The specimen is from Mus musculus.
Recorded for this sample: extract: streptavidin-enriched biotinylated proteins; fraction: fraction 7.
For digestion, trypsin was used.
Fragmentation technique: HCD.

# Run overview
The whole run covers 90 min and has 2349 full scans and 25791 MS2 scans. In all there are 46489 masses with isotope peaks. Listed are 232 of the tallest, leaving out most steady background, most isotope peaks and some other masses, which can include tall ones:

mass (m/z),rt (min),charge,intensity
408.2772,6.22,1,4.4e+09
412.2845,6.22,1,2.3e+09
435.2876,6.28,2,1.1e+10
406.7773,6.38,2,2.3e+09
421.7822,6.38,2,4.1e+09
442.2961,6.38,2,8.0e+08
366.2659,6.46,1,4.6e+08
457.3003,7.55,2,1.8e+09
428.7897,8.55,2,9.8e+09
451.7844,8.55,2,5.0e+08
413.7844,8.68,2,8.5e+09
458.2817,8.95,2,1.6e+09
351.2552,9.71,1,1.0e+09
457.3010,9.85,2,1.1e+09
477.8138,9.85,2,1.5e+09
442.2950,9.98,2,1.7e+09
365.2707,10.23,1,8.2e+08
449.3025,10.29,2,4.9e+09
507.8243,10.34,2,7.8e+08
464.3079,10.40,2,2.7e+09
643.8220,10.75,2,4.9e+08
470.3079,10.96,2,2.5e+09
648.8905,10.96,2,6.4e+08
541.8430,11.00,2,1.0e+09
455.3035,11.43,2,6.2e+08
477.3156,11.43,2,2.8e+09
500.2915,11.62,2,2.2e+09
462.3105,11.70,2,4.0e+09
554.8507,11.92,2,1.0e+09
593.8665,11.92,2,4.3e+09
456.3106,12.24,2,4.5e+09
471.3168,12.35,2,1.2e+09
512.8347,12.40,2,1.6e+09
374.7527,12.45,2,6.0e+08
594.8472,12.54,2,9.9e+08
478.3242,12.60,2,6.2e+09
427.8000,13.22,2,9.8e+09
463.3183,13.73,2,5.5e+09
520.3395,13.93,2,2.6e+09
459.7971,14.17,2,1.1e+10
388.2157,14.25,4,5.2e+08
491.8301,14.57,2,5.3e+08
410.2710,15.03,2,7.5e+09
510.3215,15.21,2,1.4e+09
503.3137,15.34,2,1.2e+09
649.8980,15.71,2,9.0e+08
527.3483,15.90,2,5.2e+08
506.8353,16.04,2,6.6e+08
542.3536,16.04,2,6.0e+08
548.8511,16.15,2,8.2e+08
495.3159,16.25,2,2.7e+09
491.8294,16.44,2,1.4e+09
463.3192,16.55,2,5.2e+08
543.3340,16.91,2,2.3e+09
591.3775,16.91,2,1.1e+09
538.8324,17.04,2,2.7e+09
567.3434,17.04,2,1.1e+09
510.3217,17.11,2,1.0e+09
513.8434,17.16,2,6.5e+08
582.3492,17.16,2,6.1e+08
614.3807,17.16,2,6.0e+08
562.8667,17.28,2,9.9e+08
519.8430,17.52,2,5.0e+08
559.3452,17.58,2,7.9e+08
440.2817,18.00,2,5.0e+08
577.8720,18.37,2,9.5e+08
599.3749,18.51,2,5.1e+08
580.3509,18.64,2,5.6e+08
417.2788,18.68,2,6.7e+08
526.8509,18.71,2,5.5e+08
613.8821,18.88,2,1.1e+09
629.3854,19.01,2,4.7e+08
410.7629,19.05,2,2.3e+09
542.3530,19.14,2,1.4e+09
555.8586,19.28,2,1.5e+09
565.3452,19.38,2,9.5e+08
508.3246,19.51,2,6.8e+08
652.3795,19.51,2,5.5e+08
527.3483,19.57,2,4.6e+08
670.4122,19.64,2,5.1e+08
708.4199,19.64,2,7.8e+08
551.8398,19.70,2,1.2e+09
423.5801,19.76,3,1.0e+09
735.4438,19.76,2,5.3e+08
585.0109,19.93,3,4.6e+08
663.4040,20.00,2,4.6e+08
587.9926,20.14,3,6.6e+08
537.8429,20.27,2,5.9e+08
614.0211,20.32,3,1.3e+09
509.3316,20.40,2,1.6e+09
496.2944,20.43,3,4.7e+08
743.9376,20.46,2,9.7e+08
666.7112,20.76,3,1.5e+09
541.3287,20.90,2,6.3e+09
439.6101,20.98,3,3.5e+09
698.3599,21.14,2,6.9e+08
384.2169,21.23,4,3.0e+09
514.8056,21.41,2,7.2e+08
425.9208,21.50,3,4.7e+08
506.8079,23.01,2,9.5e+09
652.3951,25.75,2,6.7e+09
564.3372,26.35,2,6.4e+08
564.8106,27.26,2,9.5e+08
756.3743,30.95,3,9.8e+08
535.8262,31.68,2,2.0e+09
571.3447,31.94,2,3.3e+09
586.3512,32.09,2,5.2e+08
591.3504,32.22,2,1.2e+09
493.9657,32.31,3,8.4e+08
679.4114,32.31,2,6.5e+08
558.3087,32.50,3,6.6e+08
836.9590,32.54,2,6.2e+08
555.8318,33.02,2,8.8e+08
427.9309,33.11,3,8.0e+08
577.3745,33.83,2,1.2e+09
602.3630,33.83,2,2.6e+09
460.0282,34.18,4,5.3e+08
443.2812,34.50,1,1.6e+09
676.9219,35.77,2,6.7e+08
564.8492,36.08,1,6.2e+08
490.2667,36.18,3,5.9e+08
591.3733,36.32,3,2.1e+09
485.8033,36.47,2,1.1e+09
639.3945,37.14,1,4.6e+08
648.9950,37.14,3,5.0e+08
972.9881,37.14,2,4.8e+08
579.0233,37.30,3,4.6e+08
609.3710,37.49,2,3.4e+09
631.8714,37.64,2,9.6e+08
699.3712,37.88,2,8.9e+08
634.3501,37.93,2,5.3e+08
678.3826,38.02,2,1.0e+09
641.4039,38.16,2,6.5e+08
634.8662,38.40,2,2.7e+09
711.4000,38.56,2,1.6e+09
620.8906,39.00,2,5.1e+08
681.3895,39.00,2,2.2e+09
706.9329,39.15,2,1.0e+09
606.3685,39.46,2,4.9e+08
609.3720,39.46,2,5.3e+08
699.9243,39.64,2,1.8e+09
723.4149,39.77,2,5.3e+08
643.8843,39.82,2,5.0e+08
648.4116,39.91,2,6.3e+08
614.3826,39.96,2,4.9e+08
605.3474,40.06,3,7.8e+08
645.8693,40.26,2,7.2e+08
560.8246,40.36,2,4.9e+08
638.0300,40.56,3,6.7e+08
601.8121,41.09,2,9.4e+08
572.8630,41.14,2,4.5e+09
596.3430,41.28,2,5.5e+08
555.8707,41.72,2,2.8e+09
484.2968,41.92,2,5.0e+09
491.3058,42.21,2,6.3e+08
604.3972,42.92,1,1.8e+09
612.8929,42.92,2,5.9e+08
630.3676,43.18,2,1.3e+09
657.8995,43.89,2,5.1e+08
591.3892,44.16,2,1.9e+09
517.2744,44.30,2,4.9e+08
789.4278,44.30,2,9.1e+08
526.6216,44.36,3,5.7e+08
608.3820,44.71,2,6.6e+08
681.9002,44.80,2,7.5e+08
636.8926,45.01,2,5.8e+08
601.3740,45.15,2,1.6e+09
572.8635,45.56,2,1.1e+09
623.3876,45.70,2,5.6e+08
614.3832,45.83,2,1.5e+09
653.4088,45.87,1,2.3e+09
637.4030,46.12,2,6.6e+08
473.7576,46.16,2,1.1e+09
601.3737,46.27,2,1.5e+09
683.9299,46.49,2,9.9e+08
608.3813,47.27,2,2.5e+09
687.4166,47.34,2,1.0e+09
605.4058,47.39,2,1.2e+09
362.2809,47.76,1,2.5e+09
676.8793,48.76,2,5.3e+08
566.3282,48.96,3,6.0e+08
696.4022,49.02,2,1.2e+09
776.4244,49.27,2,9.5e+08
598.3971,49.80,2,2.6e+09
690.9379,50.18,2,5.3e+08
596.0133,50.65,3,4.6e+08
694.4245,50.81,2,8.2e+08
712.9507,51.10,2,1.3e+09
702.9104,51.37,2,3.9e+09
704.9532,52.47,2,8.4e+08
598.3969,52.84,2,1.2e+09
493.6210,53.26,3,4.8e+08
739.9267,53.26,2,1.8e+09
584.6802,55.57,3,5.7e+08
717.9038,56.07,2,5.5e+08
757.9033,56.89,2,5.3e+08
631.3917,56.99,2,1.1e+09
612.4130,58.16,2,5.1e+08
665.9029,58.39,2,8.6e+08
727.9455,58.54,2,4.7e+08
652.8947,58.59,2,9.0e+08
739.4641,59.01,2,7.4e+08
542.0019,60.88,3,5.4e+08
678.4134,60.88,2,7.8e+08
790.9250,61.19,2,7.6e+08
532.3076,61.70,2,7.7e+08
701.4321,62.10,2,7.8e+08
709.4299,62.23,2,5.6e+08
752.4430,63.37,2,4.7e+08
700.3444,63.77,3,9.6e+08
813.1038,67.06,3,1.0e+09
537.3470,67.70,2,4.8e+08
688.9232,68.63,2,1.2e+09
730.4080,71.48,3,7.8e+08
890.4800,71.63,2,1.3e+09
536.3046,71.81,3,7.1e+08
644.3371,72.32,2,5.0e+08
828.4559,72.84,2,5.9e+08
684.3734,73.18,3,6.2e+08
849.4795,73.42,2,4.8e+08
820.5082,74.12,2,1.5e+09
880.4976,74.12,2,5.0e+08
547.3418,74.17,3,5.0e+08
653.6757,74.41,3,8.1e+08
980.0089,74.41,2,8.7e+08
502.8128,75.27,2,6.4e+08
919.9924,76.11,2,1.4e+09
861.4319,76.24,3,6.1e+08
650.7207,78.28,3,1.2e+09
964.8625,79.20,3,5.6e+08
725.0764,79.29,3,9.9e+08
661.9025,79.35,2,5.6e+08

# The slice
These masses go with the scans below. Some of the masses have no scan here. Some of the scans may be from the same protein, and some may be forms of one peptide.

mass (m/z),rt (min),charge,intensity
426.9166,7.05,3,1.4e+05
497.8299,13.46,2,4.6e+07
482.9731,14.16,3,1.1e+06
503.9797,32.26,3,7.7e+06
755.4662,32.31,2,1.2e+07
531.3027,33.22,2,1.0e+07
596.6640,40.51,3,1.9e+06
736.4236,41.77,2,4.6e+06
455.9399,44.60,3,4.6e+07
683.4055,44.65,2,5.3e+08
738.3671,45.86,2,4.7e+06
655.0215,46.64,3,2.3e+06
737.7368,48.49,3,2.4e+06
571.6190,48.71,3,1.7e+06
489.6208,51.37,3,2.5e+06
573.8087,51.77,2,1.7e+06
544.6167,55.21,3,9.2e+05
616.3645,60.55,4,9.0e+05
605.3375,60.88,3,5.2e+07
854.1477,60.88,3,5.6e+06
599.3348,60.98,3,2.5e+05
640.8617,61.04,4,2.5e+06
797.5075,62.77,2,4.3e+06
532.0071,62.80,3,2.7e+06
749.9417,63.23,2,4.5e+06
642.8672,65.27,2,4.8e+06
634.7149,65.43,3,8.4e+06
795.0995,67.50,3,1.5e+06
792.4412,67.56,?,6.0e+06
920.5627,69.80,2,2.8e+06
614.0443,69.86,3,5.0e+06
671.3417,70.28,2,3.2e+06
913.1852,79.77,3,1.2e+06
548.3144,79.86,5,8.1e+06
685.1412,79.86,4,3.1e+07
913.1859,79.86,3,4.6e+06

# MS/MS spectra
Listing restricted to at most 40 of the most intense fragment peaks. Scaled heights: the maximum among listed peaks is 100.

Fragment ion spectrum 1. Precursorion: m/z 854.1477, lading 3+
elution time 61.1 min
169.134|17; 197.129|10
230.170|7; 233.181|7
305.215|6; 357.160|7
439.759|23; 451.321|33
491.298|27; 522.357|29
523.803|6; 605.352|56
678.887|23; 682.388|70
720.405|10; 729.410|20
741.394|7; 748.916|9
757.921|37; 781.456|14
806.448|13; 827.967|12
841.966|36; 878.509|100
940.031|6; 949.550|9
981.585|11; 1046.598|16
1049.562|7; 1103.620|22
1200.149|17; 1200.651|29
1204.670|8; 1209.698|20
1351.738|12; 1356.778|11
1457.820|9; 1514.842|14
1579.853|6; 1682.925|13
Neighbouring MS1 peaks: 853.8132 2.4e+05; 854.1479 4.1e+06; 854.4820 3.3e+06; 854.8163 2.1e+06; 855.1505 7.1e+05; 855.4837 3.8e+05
Matched peaks: y1 +K[TMTpro] (451.321) | y2 +A (522.357) | y3 +C[Carbamidomethyl] (682.388) | y4 +V (781.456) | y5 +P (878.509) | y5^2 (439.759) | y6 +A (949.550) | y7 +P (1046.598) | y7^2 (523.803) | y8 +G (1103.620) | y9 +T (1204.670) | y10 +F (1351.738) | y12 +ID (1579.853) | b3 +[TMTpro]-K[TMTpro]ED (981.585) | b3^2 (491.298) | b5 +ID (1209.698) | b5^2 (605.352) | b6 +F (1356.778) | b6^2 (678.887) | b7 +T (1457.820) | b7^2 (729.410) | b8 +G (1514.842) | b8^2 (757.921) | b9^2 +P (806.448) | b10 +A (1682.925) | b10^2 (841.966) | b12^2 +PV (940.031) | b7-H2O^2 (720.405) | b8-H2O^2 (748.916) | internal PV-CO (169.134) | internal PV (197.129) | internal PVC[Carbamidomethyl] (357.160) | whole tag (305.215)
Possible identities:
1. [TMTpro]-K[TMTpro]EDIDFTGPAPVC[Carbamidomethyl]AK[TMTpro] (almost certain)
Source protein: Probable leucine--tRNA ligase, mitochondrial (Lars2, Q8VDC0)

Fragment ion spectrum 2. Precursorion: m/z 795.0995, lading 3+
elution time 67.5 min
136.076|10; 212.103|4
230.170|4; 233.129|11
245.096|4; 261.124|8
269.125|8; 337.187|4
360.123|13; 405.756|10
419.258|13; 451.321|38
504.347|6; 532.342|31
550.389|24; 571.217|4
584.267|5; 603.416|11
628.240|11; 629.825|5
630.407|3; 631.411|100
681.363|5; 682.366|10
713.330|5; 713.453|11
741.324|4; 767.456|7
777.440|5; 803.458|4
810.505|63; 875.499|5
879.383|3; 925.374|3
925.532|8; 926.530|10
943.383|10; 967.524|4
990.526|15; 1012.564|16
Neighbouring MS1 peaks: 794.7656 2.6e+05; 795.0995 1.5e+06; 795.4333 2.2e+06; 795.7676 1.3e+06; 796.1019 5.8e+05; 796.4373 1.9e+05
Matched peaks: y1 +K[TMTpro] (451.321) | y2 +V (550.389) | y3 +Y (713.453) | y4 +P (810.505) | y4^2 (405.756) | y5 +D (925.532) | y6 +S (1012.564) | b1 +[TMTpro]-N (419.258) | b2 +L (532.342) | b3 +V (631.411) | b5 +PM[Oxidation] (875.499) | b6 +D (990.526) | b6-CH4SO (926.530) | a2 (504.347) | a3 (603.416) | internal PN (212.103) | internal PY-CO (233.129) | internal PM[Oxidation] (245.096) | internal PY (261.124) | internal PNG (269.125) | internal PM[Oxidation]D (360.123) | internal PM[Oxidation]DPN (571.217) | internal PNGLSD (584.267) | internal PM[Oxidation]DPNG (628.240) | immonium Y (136.076)
Possible identities:
1. [TMTpro]-NLVPM[Oxidation]DPNGLSDPYVK[TMTpro] (almost certain)
Source protein: Protein kinase C beta type (Prkcb, P68404)

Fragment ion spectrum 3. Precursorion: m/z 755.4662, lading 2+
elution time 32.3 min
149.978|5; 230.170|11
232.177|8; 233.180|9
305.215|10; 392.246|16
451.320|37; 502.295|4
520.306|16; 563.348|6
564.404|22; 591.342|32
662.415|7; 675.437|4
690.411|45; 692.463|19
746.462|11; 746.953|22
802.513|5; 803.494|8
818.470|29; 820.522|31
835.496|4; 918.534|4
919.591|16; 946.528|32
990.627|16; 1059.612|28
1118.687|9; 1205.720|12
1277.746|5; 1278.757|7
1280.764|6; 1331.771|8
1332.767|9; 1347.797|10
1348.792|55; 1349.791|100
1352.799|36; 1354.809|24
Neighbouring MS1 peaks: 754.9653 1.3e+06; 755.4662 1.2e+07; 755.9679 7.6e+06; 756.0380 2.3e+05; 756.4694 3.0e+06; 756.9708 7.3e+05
Matched peaks: y1 +K[TMTpro] (451.320) | y2 +L (564.404) | y3 +Q (692.463) | y4 +Q (820.522) | y5 +V (919.591) | y6 +A (990.627) | y7 +Q (1118.687) | b1 +[TMTpro]-S (392.246) | b2 +Q (520.306) | b3 +A (591.342) | b4 +V (690.411) | b5 +Q (818.470) | b6 +Q (946.528) | b7 +L (1059.612) | y3-NH3 (675.437) | y4-H2O (802.513) | y4-NH3 (803.494) | b2-H2O (502.295) | a3 (563.348) | a4 (662.415) | a6 (918.534) | p-H2O^2 (746.462) | p-NH3^2 (746.953) | whole tag (305.215)
Possible identities:
1. [TMTpro]-SQAVQQLK[TMTpro] (almost certain)
Source protein: Lysine--tRNA ligase (Kars1, Q99MN1)

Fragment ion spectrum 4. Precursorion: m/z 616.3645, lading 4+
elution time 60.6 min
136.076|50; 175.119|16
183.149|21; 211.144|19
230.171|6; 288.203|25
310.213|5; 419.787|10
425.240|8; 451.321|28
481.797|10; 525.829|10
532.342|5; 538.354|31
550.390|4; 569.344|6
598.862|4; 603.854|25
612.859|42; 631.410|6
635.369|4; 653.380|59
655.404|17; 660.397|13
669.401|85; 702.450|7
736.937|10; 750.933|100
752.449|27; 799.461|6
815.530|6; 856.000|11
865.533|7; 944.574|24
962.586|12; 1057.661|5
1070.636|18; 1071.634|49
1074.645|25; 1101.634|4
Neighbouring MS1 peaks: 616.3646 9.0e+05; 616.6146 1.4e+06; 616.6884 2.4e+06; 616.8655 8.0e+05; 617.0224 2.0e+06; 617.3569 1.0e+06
Matched peaks: y1 +K[TMTpro] (451.321) | y2 +S (538.354) | y3 +D (653.380) | y4 +V (752.449) | y5 +L (865.533) | y6 +P (962.586) | y6^2 (481.797) | b2^2 +[TMTpro]-TK[TMTpro] (419.787) | b4^2 +PD (525.829) | b5^2 +S (569.344) | b6^2 +S (612.859) | b7^2 +I (669.401) | b8^2 +Y (750.933) | b9^2 +P (799.461) | b10^2 +L (856.000) | y3-H2O (635.369) | y6-H2O (944.574) | b6-H2O^2 (603.854) | b7-H2O^2 (660.397) | internal PL-CO (183.149) | internal PL (211.144) | internal PLV (310.213) | internal PLVD (425.240) | immonium Y (136.076)
Possible identities:
1. [TMTpro]-TK[TMTpro]PDSSIYPLVDSK[TMTpro] (almost certain)
Source protein: Serine/arginine repetitive matrix protein 2 (Srrm2, Q8BTI8)

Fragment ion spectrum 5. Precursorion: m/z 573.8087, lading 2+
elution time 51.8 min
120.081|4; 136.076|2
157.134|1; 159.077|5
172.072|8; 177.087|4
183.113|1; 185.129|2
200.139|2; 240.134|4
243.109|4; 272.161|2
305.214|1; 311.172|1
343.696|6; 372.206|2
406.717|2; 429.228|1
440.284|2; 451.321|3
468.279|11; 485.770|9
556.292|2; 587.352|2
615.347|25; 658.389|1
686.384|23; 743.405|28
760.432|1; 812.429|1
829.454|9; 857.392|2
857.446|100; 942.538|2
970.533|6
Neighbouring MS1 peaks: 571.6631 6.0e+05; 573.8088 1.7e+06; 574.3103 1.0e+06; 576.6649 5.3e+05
Matched peaks: y2 +AS (177.087) | b1 +[TMTpro]-Y (468.279) | b2 +F (615.347) | b3 +A (686.384) | b4 +G (743.405) | b5 +N (857.446) | b6 +L (970.533) | y2-H2O (159.077) | y3-H2O (272.161) | a1 (440.284) | a2 (587.352) | a3 (658.389) | a5 (829.454) | a6 (942.538) | internal LA-CO (157.134) | internal GN (172.072) | internal LA (185.129) | internal AGN (243.109) | immonium F (120.081) | immonium Y (136.076) | whole tag (305.214)
Possible identities:
1. [TMTpro]-YFAGNLAS (almost certain)
Source protein: ADP/ATP translocase 1 (Slc25a4, P48962) (or a close relative)

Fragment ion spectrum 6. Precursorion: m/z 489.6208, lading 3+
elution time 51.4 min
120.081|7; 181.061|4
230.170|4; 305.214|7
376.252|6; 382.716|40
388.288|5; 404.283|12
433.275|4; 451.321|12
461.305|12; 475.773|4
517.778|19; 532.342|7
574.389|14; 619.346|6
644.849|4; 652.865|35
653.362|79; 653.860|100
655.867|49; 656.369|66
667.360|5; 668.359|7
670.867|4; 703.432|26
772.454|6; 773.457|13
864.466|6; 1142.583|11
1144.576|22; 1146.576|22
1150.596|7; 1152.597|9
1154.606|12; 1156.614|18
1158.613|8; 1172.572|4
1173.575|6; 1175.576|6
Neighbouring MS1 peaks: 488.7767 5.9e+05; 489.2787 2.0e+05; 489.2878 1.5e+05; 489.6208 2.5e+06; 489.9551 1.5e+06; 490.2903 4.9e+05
Matched peaks: no ion series assigned
Possible identities: no reliable match

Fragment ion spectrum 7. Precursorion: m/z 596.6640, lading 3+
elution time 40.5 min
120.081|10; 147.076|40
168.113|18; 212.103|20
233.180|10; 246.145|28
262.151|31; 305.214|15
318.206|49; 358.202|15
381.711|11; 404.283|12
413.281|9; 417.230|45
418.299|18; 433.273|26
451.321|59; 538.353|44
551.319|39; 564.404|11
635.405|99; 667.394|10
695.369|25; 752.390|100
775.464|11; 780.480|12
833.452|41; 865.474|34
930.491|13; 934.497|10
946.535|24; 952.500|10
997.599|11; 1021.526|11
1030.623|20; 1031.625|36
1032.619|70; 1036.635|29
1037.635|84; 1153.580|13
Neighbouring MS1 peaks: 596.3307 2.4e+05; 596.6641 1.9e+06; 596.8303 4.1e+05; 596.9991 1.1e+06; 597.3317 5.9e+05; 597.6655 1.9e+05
Matched peaks: y1 +K[TMTpro] (451.321) | y2 +S (538.353) | y3 +P (635.405) | y3^2 (318.206) | b1 +[TMTpro]-Q (433.273) | b3 +FD (695.369) | b4 +G (752.390) | b5 +L (865.474) | b6 +S (952.500) | b8 +SN (1153.580) | b6-H2O (934.497) | b7-H2O (1021.526) | internal NP (212.103) | immonium F (120.081) | whole tag (305.214)
Possible identities:
1. [TMTpro]-QFDGLSSNPSK[TMTpro] (almost certain)
Source protein: Huntingtin (Htt, P42859)

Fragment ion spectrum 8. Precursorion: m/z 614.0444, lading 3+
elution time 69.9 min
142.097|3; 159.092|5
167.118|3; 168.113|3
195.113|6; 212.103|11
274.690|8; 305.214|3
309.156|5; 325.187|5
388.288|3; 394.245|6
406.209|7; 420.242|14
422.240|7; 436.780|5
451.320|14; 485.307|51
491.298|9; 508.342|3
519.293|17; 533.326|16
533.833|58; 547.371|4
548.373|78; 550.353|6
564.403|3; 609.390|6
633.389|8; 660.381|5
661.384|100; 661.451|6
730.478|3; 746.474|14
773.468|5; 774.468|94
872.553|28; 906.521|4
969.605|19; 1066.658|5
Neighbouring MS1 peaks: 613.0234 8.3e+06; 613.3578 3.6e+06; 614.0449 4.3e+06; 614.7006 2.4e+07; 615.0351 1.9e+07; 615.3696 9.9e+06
Matched peaks: y1 +K[TMTpro] (451.320) | y2 +P (548.373) | y2^2 (274.690) | y3 +L (661.451) | y5 +PN (872.553) | y5^2 (436.780) | y6 +P (969.605) | y6^2 (485.307) | y7 +P (1066.658) | y7^2 (533.833) | b1 +[TMTpro]-D (420.242) | b2 +L (533.326) | b3 +Q (661.384) | b4 +I (774.468) | a3 (633.389) | a4 (746.474) | internal PP-CO (167.118) | internal PP (195.113) | internal PN (212.103) | internal PPN (309.156) | internal PNL (325.187) | internal PPPN (406.209) | internal PPNL (422.240) | internal PPPNL (519.293) | whole tag (305.214)
Possible identities:
1. [TMTpro]-DLQIPPPNLPK[TMTpro] (almost certain)
Source protein: Glycogen phosphorylase, brain form (Pygb, Q8CI94)

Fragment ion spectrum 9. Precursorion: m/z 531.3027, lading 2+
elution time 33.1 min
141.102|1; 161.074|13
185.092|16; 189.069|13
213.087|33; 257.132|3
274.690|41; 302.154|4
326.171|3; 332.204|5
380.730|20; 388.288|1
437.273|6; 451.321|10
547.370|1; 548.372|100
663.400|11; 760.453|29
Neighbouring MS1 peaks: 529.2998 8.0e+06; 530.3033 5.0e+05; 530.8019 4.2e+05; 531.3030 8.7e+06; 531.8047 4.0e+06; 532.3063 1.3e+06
Matched peaks: y1 +K[TMTpro] (451.321) | y2 +P (548.372) | y3 +D (663.400) | y4 +P (760.453) | y4^2 (380.730) | y5^2 +L (437.273) | b2 +GM (189.069) | b3 +L (302.154) | a2 (161.074) | internal PD-CO (185.092) | internal PD (213.087) | internal LPD (326.171)
Possible identities:
1. GMLPDPK[TMTpro] (almost certain)
Source protein: ADP/ATP translocase 1 (Slc25a4, P48962) (or a close relative)

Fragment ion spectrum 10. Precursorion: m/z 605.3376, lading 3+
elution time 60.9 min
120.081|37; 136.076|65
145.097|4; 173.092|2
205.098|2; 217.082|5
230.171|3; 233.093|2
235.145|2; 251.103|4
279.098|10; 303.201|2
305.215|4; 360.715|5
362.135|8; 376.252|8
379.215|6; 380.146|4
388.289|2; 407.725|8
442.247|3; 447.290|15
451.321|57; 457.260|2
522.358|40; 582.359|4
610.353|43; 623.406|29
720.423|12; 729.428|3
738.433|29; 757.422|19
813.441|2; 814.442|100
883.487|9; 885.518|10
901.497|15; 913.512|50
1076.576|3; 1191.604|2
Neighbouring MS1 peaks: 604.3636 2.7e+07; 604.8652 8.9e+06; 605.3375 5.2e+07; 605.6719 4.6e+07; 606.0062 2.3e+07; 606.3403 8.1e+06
Matched peaks: y1 +K[TMTpro] (451.321) | y2 +A (522.358) | y3 +T (623.406) | y4 +D (738.433) | y5 +Y (901.497) | b1 +[TMTpro]-A (376.252) | b2 +A (447.290) | b3 +Y (610.353) | b4 +F (757.422) | b5 +G (814.442) | b6 +V (913.512) | b7 +Y (1076.576) | b8 +D (1191.604) | y3-H2O^2 (303.201) | y4-H2O (720.423) | y4-H2O^2 (360.715) | y5-H2O (883.487) | y5-H2O^2 (442.247) | a3 (582.359) | a4 (729.428) | a6 (885.518) | internal TA-CO (145.097) | internal TA (173.092) | internal FG (205.098) | internal DT (217.082) | internal YD-CO (251.103) | internal YD (279.098) | internal YDT-H2O (362.135) | internal YDT (380.146) | immonium F (120.081) | immonium Y (136.076) | whole tag (305.215)
Possible identities:
1. [TMTpro]-AAYFGVYDTAK[TMTpro] (almost certain)
Source protein: ADP/ATP translocase 1 (Slc25a4, P48962)

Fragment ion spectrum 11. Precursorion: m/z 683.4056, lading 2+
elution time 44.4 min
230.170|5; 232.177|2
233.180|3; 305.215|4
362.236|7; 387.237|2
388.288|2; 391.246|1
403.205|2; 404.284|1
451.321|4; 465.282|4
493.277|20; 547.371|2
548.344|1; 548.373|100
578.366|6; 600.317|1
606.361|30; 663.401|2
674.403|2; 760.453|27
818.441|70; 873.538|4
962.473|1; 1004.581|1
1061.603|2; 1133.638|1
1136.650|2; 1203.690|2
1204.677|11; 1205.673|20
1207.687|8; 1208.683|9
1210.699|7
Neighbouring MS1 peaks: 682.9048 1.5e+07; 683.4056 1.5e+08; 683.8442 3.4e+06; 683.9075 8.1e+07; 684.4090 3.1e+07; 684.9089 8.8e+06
Against scan 9, this peptide measures about 304.21 Da heavier. Recurring here: that scan's y1, y2, y3 and y4. Moved by the same mass: that scan's b2 to 493.277, b3 to 606.361.
Matched peaks: y1 +K[TMTpro] (451.321) | y2 +P (548.373) | y3 +D (663.401) | y4 +P (760.453) | y5 +L (873.538) | y6 +M (1004.581) | b1 +[TMTpro]-G (362.236) | b2 +M (493.277) | b3 +L (606.361) | b5 +PD (818.441) | a2 (465.282) | a3 (578.366) | p-H2O^2 (674.403) | whole tag (305.215)
Possible identities:
1. [TMTpro]-GMLPDPK[TMTpro] (almost certain)
Source protein: ADP/ATP translocase 1 (Slc25a4, P48962) (or a close relative)

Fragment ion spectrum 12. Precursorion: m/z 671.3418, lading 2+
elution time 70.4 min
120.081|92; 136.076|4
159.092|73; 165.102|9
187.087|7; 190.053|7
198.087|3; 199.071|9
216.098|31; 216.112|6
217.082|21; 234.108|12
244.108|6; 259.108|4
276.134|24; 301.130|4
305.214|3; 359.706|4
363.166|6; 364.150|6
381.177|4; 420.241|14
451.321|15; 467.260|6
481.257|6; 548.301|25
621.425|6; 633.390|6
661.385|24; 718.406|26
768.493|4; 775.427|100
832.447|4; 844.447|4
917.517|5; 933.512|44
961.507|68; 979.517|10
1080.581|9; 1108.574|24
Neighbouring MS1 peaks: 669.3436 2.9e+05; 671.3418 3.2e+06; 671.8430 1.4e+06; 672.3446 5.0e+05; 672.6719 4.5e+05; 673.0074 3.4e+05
Matched peaks: y2 +QS (234.108) | y3 +F (381.177) | b1 +[TMTpro]-D (420.241) | b2 +Q (548.301) | b3 +L (661.385) | b4 +G (718.406) | b5 +G (775.427) | b6 +W (961.507) | b7 +F (1108.574) | y2-H2O (216.098) | y2-NH3 (217.082) | y3-H2O (363.166) | y3-NH3 (364.150) | a3 (633.390) | a6 (933.512) | a7 (1080.581) | internal GW-CO (216.112) | internal GW (244.108) | internal FQ (276.134) | internal GGW (301.130) | immonium F (120.081) | immonium W (159.092) | whole tag (305.214)
Possible identities:
1. [TMTpro]-DQLGGWFQS (almost certain)
Source protein: Isoleucine--tRNA ligase, mitochondrial (Iars2, Q8BIJ6)

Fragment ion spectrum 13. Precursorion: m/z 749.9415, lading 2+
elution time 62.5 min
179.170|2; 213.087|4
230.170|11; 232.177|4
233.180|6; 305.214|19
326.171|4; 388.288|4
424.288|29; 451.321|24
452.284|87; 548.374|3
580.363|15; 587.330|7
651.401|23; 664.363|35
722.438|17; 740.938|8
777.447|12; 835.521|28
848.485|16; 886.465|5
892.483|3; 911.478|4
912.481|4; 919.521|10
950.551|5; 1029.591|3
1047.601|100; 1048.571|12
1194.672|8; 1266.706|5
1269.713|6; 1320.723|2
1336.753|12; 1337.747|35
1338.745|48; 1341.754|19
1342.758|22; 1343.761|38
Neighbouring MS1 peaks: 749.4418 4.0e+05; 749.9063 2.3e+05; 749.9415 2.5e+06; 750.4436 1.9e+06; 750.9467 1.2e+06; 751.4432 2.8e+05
Matched peaks: y1 +K[TMTpro] (451.321) | y2 +E (580.363) | y3 +A (651.401) | y4 +A (722.438) | y5 +L (835.521) | y6 +D (950.551) | y7 +P (1047.601) | b1 +[TMTpro]-F (452.284) | b3 +PD (664.363) | b4 +L (777.447) | b5 +A (848.485) | b6 +A (919.521) | b7 +E (1048.571) | y7-H2O (1029.591) | a1 (424.288) | p-H2O^2 (740.938) | internal PD (213.087) | internal PDL (326.171) | whole tag (305.214)
Possible identities:
1. [TMTpro]-FPDLAAEK[TMTpro] (almost certain)
Source protein: Coiled-coil domain-containing protein 25 (Ccdc25, Q78PG9)

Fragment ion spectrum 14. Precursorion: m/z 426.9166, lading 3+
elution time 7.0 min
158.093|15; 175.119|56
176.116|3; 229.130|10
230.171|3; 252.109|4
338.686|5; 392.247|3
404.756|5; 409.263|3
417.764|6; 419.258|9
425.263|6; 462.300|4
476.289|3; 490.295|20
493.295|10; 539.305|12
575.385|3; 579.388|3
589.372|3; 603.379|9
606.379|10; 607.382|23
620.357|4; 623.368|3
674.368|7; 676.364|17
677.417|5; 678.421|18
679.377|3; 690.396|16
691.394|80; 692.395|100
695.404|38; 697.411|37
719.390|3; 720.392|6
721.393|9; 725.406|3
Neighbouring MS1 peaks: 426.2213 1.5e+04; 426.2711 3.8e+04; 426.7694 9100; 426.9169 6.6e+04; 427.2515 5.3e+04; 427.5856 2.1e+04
Matched peaks: y1 +R (175.119) | y3 +HI (425.263) | y4 +N (539.305) | y5 +H (676.364) | y5^2 (338.686) | b1 +[TMTpro]-N (419.258) | b2 +A (490.295) | b3 +I (603.379) | y1-NH3 (158.093) | a2 (462.300) | a3 (575.385)
Possible identities:
1. [TMTpro]-NAIHNHIR (almost certain)
Source protein: Huntingtin (Htt, P42859)

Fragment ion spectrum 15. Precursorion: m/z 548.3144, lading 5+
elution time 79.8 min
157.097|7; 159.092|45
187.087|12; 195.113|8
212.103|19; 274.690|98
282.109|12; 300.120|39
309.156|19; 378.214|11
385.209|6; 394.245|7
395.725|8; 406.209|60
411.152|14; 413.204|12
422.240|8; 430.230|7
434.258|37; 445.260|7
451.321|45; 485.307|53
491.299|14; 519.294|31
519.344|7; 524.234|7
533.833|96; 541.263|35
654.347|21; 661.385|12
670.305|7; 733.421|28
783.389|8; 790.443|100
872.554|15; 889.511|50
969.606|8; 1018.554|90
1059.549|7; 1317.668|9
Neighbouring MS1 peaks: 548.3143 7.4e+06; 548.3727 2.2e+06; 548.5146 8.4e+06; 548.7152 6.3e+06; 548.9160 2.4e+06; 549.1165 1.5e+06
Compared with scan 8, the neutral mass is about 897.42 Da heavier. The peaks in common include scan 8's y1, y2^2, y5, y6, y6^2 and y7^2. Shifted by that mass: that scan's b1 to 1317.668 (b9 here).
Matched peaks: y1 +K[TMTpro] (451.321) | y2^2 +P (274.690) | y5 +PNL (872.554) | y6 +P (969.606) | y6^2 (485.307) | y7^2 +P (533.833) | b1 +[TMTpro]-E (434.258) | b3 +IW (733.421) | b4 +G (790.443) | b5 +V (889.511) | b6 +E (1018.554) | b9 +PSD (1317.668) | a2 (519.344) | internal GV (157.097) | internal PP (195.113) | internal PN (212.103) | internal PSD-H2O (282.109) | internal PSD (300.120) | internal PPN (309.156) | internal PPPN (406.209) | internal VEPS (413.204) | internal PPNL (422.240) | internal PPPNL (519.294) | internal PSDLQ (541.263) | internal PSDLQI (654.347) | immonium W (159.092)
Possible identities:
1. [TMTpro]-EIWGVEPSDLQIPPPNLPK[TMTpro] (almost certain)
Source protein: Glycogen phosphorylase, brain form (Pygb, Q8CI94)

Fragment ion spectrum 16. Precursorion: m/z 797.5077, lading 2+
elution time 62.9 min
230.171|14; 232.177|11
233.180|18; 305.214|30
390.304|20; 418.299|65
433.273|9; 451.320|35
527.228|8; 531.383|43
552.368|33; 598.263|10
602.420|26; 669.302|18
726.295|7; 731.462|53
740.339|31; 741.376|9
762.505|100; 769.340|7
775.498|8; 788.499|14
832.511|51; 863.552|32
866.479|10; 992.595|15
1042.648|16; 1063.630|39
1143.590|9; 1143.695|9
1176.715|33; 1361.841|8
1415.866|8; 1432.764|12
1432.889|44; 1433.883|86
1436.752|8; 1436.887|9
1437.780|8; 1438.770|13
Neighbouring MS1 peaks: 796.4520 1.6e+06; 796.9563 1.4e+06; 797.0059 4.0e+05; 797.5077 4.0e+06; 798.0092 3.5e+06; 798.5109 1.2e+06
Matched peaks: y1 +K[TMTpro] (451.320) | y2 +T (552.368) | y4 +PI (762.505) | y5 +T (863.552) | y6 +E (992.595) | y7 +A (1063.630) | y8 +I (1176.715) | b1 +[TMTpro]-L (418.299) | b2 +I (531.383) | b3 +A (602.420) | b4 +E (731.462) | b5 +T (832.511) | b7 +PI (1042.648) | b8 +T (1143.695) | a1 (390.304) | p-H2O^2 (788.499) | whole tag (305.214)
Possible identities:
1. [TMTpro]-LIAETPITK[TMTpro] (almost certain)
Source protein: Gem-associated protein 5 (Gemin5, Q8BX17)

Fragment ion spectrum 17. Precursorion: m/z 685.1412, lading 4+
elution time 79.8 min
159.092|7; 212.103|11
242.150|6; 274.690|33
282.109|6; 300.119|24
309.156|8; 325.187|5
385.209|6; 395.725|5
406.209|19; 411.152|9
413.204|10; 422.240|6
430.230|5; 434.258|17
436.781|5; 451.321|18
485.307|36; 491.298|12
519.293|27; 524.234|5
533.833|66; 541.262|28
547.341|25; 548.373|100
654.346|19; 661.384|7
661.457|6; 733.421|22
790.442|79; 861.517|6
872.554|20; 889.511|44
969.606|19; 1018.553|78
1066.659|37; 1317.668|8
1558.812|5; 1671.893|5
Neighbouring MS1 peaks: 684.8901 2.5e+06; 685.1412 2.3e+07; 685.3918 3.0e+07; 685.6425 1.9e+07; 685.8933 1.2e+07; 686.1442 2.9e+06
The same neutral mass as scan 15, in a different charge state and at about the same time. The peaks in common include scan 15's b6, b9, y1, y2^2, y5, y6, y6^2 and y7^2.
Matched peaks: y1 +K[TMTpro] (451.321) | y2 +P (548.373) | y2^2 (274.690) | y3 +L (661.457) | y5 +PN (872.554) | y5^2 (436.781) | y6 +P (969.606) | y6^2 (485.307) | y7 +P (1066.659) | y7^2 (533.833) | b1 +[TMTpro]-E (434.258) | b2 +I (547.341) | b3 +W (733.421) | b4 +G (790.442) | b5 +V (889.511) | b6 +E (1018.553) | b9 +PSD (1317.668) | b11 +LQ (1558.812) | b12 +I (1671.893) | a5 (861.517) | internal PN (212.103) | internal LQ (242.150) | internal PSD-H2O (282.109) | internal PSD (300.119) | internal PPN (309.156) | internal PNL (325.187) | internal PPPN (406.209) | internal VEPS (413.204) | internal PPNL (422.240) | internal PPPNL (519.293) | internal PSDLQ (541.262) | internal PSDLQI (654.346) | immonium W (159.092)
Possible identities:
1. [TMTpro]-EIWGVEPSDLQIPPPNLPK[TMTpro] (almost certain)
Source protein: Glycogen phosphorylase, brain form (Pygb, Q8CI94)

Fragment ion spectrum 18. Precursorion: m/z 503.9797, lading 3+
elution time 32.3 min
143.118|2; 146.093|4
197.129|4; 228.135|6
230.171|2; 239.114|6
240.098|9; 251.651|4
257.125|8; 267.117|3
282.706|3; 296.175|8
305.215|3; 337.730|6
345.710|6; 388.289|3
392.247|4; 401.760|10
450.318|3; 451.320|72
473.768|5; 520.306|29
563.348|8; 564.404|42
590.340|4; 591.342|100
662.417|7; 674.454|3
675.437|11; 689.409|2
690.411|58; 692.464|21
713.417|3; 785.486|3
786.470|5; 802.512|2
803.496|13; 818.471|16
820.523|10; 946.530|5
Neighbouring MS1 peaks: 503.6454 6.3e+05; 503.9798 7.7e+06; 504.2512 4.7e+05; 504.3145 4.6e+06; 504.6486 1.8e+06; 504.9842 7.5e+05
The same neutral mass as scan 3, at another charge and at about the same time. Recurring here: that scan's b3, b4, b5, b6, y1, y2, y3 and y4.
Matched peaks: y1 +K[TMTpro] (451.320) | y2 +L (564.404) | y2^2 (282.706) | y3 +Q (692.464) | y4 +Q (820.523) | b1 +[TMTpro]-S (392.247) | b2 +Q (520.306) | b3 +A (591.342) | b4 +V (690.411) | b5 +Q (818.471) | b6 +Q (946.530) | y3-H2O (674.454) | y3-NH3 (675.437) | y4-H2O (802.512) | y4-NH3 (803.496) | a3 (563.348) | a4 (662.417) | internal VQ (228.135) | internal QQ (257.125) | whole tag (305.215)
Possible identities:
1. [TMTpro]-SQAVQQLK[TMTpro] (almost certain)
Source protein: Lysine--tRNA ligase (Kars1, Q99MN1)

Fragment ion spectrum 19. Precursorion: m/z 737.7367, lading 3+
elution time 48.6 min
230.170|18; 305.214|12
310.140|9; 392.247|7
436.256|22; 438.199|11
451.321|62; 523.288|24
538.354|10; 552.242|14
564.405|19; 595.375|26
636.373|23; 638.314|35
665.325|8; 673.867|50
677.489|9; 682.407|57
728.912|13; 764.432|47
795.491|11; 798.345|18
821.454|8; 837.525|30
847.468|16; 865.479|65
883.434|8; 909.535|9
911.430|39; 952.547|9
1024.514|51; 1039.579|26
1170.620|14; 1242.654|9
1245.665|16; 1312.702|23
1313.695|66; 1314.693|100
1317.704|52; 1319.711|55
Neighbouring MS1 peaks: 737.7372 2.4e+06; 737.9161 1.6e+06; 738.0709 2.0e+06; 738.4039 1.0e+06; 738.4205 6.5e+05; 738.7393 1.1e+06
Matched peaks: y1 +K[TMTpro] (451.321) | y2 +S (538.354) | y3 +G (595.375) | y4 +S (682.407) | y5 +L (795.491) | y6 +N (909.535) | y10^2 (673.867) | b1 +[TMTpro]-S (392.247) | b2 +M (523.288) | b3 +L (636.373) | b4 +Q (764.432) | b5 +T (865.479) | b5-H2O (847.468) | internal PPD (310.140) | internal PPDQ (438.199) | internal PPDQN (552.242) | internal PPDQNL (665.325) | whole tag (305.214)
Possible identities:
1. [TMTpro]-SMLQTPPDQNLSGSK[TMTpro] (almost certain)
Source protein: Serine/arginine repetitive matrix protein 2 (Srrm2, Q8BTI8)

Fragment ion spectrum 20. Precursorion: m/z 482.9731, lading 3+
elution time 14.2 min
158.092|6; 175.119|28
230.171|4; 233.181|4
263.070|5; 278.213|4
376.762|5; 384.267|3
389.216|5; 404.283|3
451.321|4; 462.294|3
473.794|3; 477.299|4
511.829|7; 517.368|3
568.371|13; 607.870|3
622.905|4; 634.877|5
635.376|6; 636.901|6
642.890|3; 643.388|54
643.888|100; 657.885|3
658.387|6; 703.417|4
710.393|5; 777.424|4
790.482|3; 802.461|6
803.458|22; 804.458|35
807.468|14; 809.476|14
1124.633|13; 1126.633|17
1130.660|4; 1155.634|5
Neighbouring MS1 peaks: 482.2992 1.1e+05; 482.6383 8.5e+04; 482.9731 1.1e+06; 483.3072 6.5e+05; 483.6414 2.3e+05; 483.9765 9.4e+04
Matched peaks: y1 +R (175.119) | y6 (710.393) | b3^2 +[TMTpro]-K[TMTpro]GE (462.294) | b4^2 +V (511.829) | b5^2 +I (568.371) | b6^2 +H (636.901) | y1-NH3 (158.092) | p-NH3^3 (477.299)
Possible identities:
1. [TMTpro]-K[TMTpro]GEVIHR (almost certain)
Source protein: Gem-associated protein 5 (Gemin5, Q8BX17)

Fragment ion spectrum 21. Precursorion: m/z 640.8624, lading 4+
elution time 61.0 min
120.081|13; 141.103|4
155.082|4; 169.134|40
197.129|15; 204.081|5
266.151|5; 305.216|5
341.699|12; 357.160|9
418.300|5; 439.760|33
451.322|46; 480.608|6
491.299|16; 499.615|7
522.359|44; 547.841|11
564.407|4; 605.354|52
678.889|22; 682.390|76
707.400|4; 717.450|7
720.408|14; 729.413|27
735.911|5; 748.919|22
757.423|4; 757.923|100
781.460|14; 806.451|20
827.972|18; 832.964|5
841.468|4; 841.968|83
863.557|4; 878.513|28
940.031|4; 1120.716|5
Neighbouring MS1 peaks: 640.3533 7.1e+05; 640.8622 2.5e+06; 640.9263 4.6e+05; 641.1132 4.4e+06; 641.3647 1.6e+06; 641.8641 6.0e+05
The same neutral mass as scan 1, at another charge and at about the same time. Recurring here: scan 1's b10^2, b12^2, y1, y2, y3, y4, y5 and y5^2.
Matched peaks: y1 +K[TMTpro] (451.322) | y2 +A (522.359) | y3 +C[Carbamidomethyl] (682.390) | y3^2 (341.699) | y4 +V (781.460) | y5 +P (878.513) | y5^2 (439.760) | b3^2 +[TMTpro]-K[TMTpro]ED (491.299) | b4^2 +I (547.841) | b5^2 +D (605.354) | b6^2 +F (678.889) | b7^2 +T (729.413) | b8^2 +G (757.923) | b9^2 +P (806.451) | b10^2 +A (841.968) | b12^2 +PV (940.031) | b7-H2O^2 (720.408) | b8-H2O^2 (748.919) | b10-H2O^2 (832.964) | internal GP (155.082) | internal PV-CO (169.134) | internal PV (197.129) | internal PAP (266.151) | internal PVC[Carbamidomethyl] (357.160) | immonium F (120.081) | whole tag (305.216)
Possible identities:
1. [TMTpro]-K[TMTpro]EDIDFTGPAPVC[Carbamidomethyl]AK[TMTpro] (almost certain)
Source protein: Probable leucine--tRNA ligase, mitochondrial (Lars2, Q8VDC0)

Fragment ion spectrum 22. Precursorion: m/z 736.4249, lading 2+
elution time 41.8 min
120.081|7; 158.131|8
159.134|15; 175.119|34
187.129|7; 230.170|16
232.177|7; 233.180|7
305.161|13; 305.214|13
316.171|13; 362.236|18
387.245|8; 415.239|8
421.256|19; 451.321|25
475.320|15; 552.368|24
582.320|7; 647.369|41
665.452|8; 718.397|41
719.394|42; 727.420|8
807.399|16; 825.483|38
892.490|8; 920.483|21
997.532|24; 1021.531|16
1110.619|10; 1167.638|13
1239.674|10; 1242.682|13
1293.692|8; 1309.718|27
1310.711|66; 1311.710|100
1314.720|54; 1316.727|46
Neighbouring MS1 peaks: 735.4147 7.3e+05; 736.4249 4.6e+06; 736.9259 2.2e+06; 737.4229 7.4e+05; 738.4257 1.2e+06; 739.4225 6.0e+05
Matched peaks: y1 +K[TMTpro] (451.321) | y2 +T (552.368) | y3 +L (665.452) | y4 +C[Carbamidomethyl] (825.483) | y6 +GD (997.532) | y7 +L (1110.619) | b1 +[TMTpro]-G (362.236) | b2 +L (475.320) | b4 +GD (647.369) | b5 +C[Carbamidomethyl] (807.399) | b6 +L (920.483) | b7 +T (1021.531) | a6 (892.490) | p-H2O^2 (727.420) | whole tag (305.214)
Possible identities:
1. [TMTpro]-GLGDC[Carbamidomethyl]LTK[TMTpro] (almost certain)
Source protein: ADP/ATP translocase 1 (Slc25a4, P48962)

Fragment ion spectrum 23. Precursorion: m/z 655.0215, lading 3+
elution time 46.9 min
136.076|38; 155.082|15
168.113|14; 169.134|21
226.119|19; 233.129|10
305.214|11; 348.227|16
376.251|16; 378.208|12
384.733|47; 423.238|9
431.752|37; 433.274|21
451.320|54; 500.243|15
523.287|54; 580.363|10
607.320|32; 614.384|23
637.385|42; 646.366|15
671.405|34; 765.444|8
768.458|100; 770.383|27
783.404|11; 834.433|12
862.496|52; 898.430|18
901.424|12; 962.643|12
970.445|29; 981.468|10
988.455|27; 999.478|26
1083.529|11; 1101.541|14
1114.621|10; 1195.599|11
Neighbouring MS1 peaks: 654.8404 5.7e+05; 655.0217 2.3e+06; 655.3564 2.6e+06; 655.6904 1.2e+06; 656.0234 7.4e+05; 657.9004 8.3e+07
Matched peaks: y1 +K[TMTpro] (451.320) | y2 +Y (614.384) | y3 +G (671.405) | y4 +P (768.458) | y4^2 (384.733) | b1 +[TMTpro]-A (376.251) | b2 +M[Oxidation] (523.287) | b4 +PY (783.404) | b5 +D (898.430) | b6 +T (999.478) | b8 +PV (1195.599) | b5-CH4SO (834.433) | b6-H2O (981.468) | internal PG (155.082) | immonium Y (136.076) | whole tag (305.214)
Possible identities:
1. [TMTpro]-AM[Oxidation]PYDTPVPGYK[TMTpro] (almost certain)
Source protein: Glycogen phosphorylase, brain form (Pygb, Q8CI94)

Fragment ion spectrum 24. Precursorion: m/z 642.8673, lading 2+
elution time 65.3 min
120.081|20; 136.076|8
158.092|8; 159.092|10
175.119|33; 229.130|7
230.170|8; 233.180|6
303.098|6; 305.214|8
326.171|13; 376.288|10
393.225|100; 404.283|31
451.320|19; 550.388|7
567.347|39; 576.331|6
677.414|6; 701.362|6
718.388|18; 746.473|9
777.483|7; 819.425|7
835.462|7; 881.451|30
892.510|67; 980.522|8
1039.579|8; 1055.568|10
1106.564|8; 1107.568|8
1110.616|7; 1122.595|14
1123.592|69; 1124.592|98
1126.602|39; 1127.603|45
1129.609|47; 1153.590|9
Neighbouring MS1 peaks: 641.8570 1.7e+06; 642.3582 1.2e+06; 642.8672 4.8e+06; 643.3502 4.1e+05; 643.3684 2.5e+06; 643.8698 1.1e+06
Matched peaks: y1 +R (175.119) | y3 +FA (393.225) | y6 +PLD (718.388) | y7 +Y (881.451) | b1 +[TMTpro]-V (404.283) | b2 +Y (567.347) | b4 +PL (777.483) | b5 +D (892.510) | b6 +F (1039.579) | b7 +A (1110.616) | y1-NH3 (158.092) | y2-NH3 (229.130) | y6-NH3 (701.362) | a1 (376.288) | internal PLD (326.171) | immonium F (120.081) | immonium Y (136.076) | whole tag (305.214)
Possible identities:
1. [TMTpro]-VYPLDFAR (almost certain)
Source protein: ADP/ATP translocase 1 (Slc25a4, P48962) (or a close relative)

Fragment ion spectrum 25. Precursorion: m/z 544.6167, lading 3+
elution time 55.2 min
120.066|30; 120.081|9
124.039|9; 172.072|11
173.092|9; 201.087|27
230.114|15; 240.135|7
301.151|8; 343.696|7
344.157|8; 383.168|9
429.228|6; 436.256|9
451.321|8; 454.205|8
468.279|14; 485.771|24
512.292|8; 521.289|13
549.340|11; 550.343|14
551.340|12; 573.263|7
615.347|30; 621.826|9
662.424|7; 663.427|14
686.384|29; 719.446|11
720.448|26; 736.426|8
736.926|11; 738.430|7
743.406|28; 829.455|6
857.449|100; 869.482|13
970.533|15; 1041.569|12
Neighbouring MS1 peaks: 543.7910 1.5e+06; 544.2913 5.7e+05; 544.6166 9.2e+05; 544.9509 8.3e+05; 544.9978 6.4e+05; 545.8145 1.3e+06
Compared with scan 5, the neutral mass is about 485.23 Da heavier. The peaks in common include scan 5's b1, b2, b3, b4, b5 and b6.
Matched peaks: y1 +T (120.066) | b1 +[TMTpro]-Y (468.279) | b2 +F (615.347) | b3 +A (686.384) | b4 +G (743.406) | b5 +N (857.449) | b6 +L (970.533) | b7 +A (1041.569) | y2-H2O (173.092) | y3-H2O (230.114) | y4-H2O (301.151) | y8-H2O (573.263) | a5 (829.455) | internal GN (172.072) | immonium F (120.081)
Possible identities:
1. [TMTpro]-YFAGNLASGGAAGAT (almost certain)
Source protein: ADP/ATP translocase 1 (Slc25a4, P48962) (or a close relative)

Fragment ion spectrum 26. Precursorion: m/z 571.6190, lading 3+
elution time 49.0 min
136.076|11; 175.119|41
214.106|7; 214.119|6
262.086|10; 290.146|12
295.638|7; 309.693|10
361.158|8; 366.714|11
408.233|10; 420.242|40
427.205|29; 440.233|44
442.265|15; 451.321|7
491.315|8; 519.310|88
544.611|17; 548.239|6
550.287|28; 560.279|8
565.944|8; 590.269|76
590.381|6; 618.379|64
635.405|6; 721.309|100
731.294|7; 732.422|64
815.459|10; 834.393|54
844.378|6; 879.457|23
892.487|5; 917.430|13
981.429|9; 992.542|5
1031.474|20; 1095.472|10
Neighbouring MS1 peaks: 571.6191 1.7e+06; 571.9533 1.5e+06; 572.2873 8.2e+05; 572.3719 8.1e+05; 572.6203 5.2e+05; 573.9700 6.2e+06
Matched peaks: y1 +R (175.119) | y2 +D (290.146) | y3 +H (427.205) | y3^2 (214.106) | y4 +Y (590.269) | y4^2 (295.638) | y5 +M (721.309) | y5^2 (361.158) | y6 +L (834.393) | y7 +M[Oxidation] (981.429) | y8 +N (1095.472) | y8^2 (548.239) | b1 +[TMTpro]-D (420.242) | b2 +V (519.310) | b3 +V (618.379) | b4 +N (732.422) | b5 +M[Oxidation] (879.457) | b6 +L (992.542) | y7-CH4SO (917.430) | y8-CH4SO (1031.474) | b5-CH4SO (815.459) | a2 (491.315) | a3 (590.381) | p-CH4SO^3 (550.287) | p-NH3^3 (565.944) | internal VN (214.119) | internal NM[Oxidation] (262.086) | immonium Y (136.076)
Possible identities:
1. [TMTpro]-DVVNM[Oxidation]LMYHDR (almost certain)
Source protein: Glycogen phosphorylase, brain form (Pygb, Q8CI94)

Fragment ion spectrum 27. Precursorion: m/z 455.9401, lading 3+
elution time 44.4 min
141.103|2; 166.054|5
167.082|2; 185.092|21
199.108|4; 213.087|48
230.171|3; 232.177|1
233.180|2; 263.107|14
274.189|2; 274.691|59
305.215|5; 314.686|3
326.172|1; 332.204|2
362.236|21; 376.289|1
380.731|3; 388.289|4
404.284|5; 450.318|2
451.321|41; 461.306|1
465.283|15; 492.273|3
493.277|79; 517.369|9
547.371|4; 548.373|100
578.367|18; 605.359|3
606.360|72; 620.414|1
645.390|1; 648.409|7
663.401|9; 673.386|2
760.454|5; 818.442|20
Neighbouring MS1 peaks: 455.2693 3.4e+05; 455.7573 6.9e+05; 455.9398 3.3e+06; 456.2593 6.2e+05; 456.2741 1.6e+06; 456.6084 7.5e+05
The same neutral mass as scan 11, in a different charge state and at about the same time. Recurring here: scan 11's b1, b2, b3, b5, y1, y2, y3 and y4.
Matched peaks: y1 +K[TMTpro] (451.321) | y2 +P (548.373) | y2^2 (274.691) | y3 +D (663.401) | y3^2 (332.204) | y4 +P (760.454) | y4^2 (380.731) | b1 +[TMTpro]-G (362.236) | b2 +M (493.277) | b3 +L (606.360) | b5 +PD (818.442) | y3-H2O (645.390) | a2 (465.283) | a3 (578.367) | internal PD-CO (185.092) | internal PD (213.087) | internal LPD (326.172) | whole tag (305.215)
Possible identities:
1. [TMTpro]-GMLPDPK[TMTpro] (almost certain)
Source protein: ADP/ATP translocase 1 (Slc25a4, P48962) (or a close relative)

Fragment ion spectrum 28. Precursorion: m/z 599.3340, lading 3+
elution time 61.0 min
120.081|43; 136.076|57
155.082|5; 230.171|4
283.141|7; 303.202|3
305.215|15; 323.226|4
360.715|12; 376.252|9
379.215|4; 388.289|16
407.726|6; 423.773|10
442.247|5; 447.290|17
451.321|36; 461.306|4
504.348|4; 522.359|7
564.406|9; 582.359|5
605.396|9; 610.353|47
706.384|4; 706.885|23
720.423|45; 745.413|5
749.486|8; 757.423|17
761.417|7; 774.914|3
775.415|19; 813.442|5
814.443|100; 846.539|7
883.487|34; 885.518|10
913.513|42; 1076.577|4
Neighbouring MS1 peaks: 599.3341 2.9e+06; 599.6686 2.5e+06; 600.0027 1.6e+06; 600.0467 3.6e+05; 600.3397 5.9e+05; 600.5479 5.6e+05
Compared with scan 10, the neutral mass is about 18.01 Da lighter. Recurring here: that scan's b2, b3, b4, b5, b6, b7, y1 and y2. Moved by the same mass: that scan's y3 to 605.396, y4 to 720.423, y5 to 883.487.
Matched peaks: y1 +K[TMTpro] (451.321) | y2 +A (522.359) | y3 +T[Dehydrated] (605.396) | y3^2 (303.202) | y4 +D (720.423) | y4^2 (360.715) | y5 +Y (883.487) | y5^2 (442.247) | b1 +[TMTpro]-A (376.252) | b2 +A (447.290) | b3 +Y (610.353) | b4 +F (757.423) | b5 +G (814.443) | b6 +V (913.513) | b7 +Y (1076.577) | y2-H2O (504.348) | a3 (582.359) | a6 (885.518) | internal T[Dehydrated]A (155.082) | immonium F (120.081) | immonium Y (136.076) | whole tag (305.215)
Possible identities:
1. [TMTpro]-AAYFGVYDT[Dehydrated]AK[TMTpro] (highly likely)
Source protein: ADP/ATP translocase 1 (Slc25a4, P48962)

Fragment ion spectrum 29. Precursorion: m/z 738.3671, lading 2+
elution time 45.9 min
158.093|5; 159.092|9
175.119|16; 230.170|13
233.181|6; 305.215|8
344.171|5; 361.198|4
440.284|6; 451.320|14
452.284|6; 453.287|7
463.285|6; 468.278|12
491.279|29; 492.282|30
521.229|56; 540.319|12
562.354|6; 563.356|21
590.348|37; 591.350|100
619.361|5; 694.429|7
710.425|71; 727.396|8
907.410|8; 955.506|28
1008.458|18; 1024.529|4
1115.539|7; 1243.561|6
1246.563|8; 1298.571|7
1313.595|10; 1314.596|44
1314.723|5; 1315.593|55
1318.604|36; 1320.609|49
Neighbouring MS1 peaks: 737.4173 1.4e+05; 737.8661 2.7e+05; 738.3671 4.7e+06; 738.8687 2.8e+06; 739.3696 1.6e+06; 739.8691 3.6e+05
Matched peaks: y1 +R (175.119) | y2 +W (361.198) | y3 +C[Carbamidomethyl] (521.229) | y7 (907.410) | y8 +T (1008.458) | b1 +[TMTpro]-Y (468.278) | b4 +TGT (727.396) | b6 +LD (955.506) | b7 +C[Carbamidomethyl] (1115.539) | y1-NH3 (158.093) | y2-NH3 (344.171) | a1 (440.284) | immonium W (159.092) | whole tag (305.215)
Possible identities:
1. [TMTpro]-YTGTLDC[Carbamidomethyl]WR (almost certain)
Source protein: ADP/ATP translocase 1 (Slc25a4, P48962) (or a close relative)

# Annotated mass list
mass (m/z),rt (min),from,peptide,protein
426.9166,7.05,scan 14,[TMTpro]-NAIHNHIR,Htt
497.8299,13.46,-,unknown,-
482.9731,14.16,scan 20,[TMTpro]-K[TMTpro]GEVIHR,Gemin5
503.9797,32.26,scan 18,[TMTpro]-SQAVQQLK[TMTpro],Kars1
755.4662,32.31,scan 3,[TMTpro]-SQAVQQLK[TMTpro],Kars1
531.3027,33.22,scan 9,GMLPDPK[TMTpro],Slc25a4 (or a close relative)
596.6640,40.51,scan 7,[TMTpro]-QFDGLSSNPSK[TMTpro],Htt
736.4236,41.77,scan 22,[TMTpro]-GLGDC[Carbamidomethyl]LTK[TMTpro],Slc25a4
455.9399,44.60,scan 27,[TMTpro]-GMLPDPK[TMTpro],Slc25a4 (or a close relative)
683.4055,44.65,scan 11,[TMTpro]-GMLPDPK[TMTpro],Slc25a4 (or a close relative)
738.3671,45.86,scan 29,[TMTpro]-YTGTLDC[Carbamidomethyl]WR,Slc25a4 (or a close relative)
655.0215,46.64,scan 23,[TMTpro]-AM[Oxidation]PYDTPVPGYK[TMTpro],Pygb
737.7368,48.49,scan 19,[TMTpro]-SMLQTPPDQNLSGSK[TMTpro],Srrm2
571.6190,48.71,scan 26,[TMTpro]-DVVNM[Oxidation]LMYHDR,Pygb
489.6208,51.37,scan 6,unknown,-
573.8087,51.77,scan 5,[TMTpro]-YFAGNLAS,Slc25a4 (or a close relative)
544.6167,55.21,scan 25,[TMTpro]-YFAGNLASGGAAGAT,Slc25a4 (or a close relative)
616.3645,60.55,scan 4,[TMTpro]-TK[TMTpro]PDSSIYPLVDSK[TMTpro],Srrm2
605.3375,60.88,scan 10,[TMTpro]-AAYFGVYDTAK[TMTpro],Slc25a4
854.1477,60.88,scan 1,[TMTpro]-K[TMTpro]EDIDFTGPAPVC[Carbamidomethyl]AK[TMTpro],Lars2
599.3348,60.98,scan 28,[TMTpro]-AAYFGVYDT[Dehydrated]AK[TMTpro],Slc25a4
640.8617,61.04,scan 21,[TMTpro]-K[TMTpro]EDIDFTGPAPVC[Carbamidomethyl]AK[TMTpro],Lars2
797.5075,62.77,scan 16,[TMTpro]-LIAETPITK[TMTpro],Gemin5
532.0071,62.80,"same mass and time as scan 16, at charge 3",[TMTpro]-LIAETPITK[TMTpro],Gemin5
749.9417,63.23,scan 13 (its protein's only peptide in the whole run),[TMTpro]-FPDLAAEK[TMTpro],Ccdc25 (rests on one peptide)
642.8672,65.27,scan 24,[TMTpro]-VYPLDFAR,Slc25a4 (or a close relative)
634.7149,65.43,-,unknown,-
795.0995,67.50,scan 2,[TMTpro]-NLVPM[Oxidation]DPNGLSDPYVK[TMTpro],Prkcb
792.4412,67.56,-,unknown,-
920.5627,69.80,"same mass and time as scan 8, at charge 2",[TMTpro]-DLQIPPPNLPK[TMTpro],Pygb
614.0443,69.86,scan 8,[TMTpro]-DLQIPPPNLPK[TMTpro],Pygb
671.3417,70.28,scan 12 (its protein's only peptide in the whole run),[TMTpro]-DQLGGWFQS,Iars2 (rests on one peptide)
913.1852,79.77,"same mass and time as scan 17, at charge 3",[TMTpro]-EIWGVEPSDLQIPPPNLPK[TMTpro],Pygb
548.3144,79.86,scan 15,[TMTpro]-EIWGVEPSDLQIPPPNLPK[TMTpro],Pygb
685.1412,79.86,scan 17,[TMTpro]-EIWGVEPSDLQIPPPNLPK[TMTpro],Pygb
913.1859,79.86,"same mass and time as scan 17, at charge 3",[TMTpro]-EIWGVEPSDLQIPPPNLPK[TMTpro],Pygb

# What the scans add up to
- Scans 4 and 19: 2 peptides of Serine/arginine repetitive matrix protein 2 (Srrm2, Q8BTI8). These scans cover residues 969-983 and 1103-1116 of its 2703 residues.
- Scans 5, 9, 10, 11, 22, 24, 25, 27, 28 and 29: 7 peptides of ADP/ATP translocase 1 (Slc25a4, P48962). These scans cover residues 112-126, 131-138, 156-163, 189-206 and 251-259 of its 298 residues. 5 of the peptides could also come from a close relative.
- Scans 7 and 14: 2 peptides of Huntingtin (Htt, P42859). These scans cover residues 1307-1317 and 1396-1403 of its 3119 residues.
- Scans 8, 15, 17, 23 and 26: 4 peptides of Glycogen phosphorylase, brain form (Pygb, Q8CI94). These scans cover residues 224-235, 761-771 and 824-842 of its 843 residues.
- Scans 16 and 20: 2 peptides of Gem-associated protein 5 (Gemin5, Q8BX17). These scans cover residues 184-190 and 230-238 of its 1502 residues.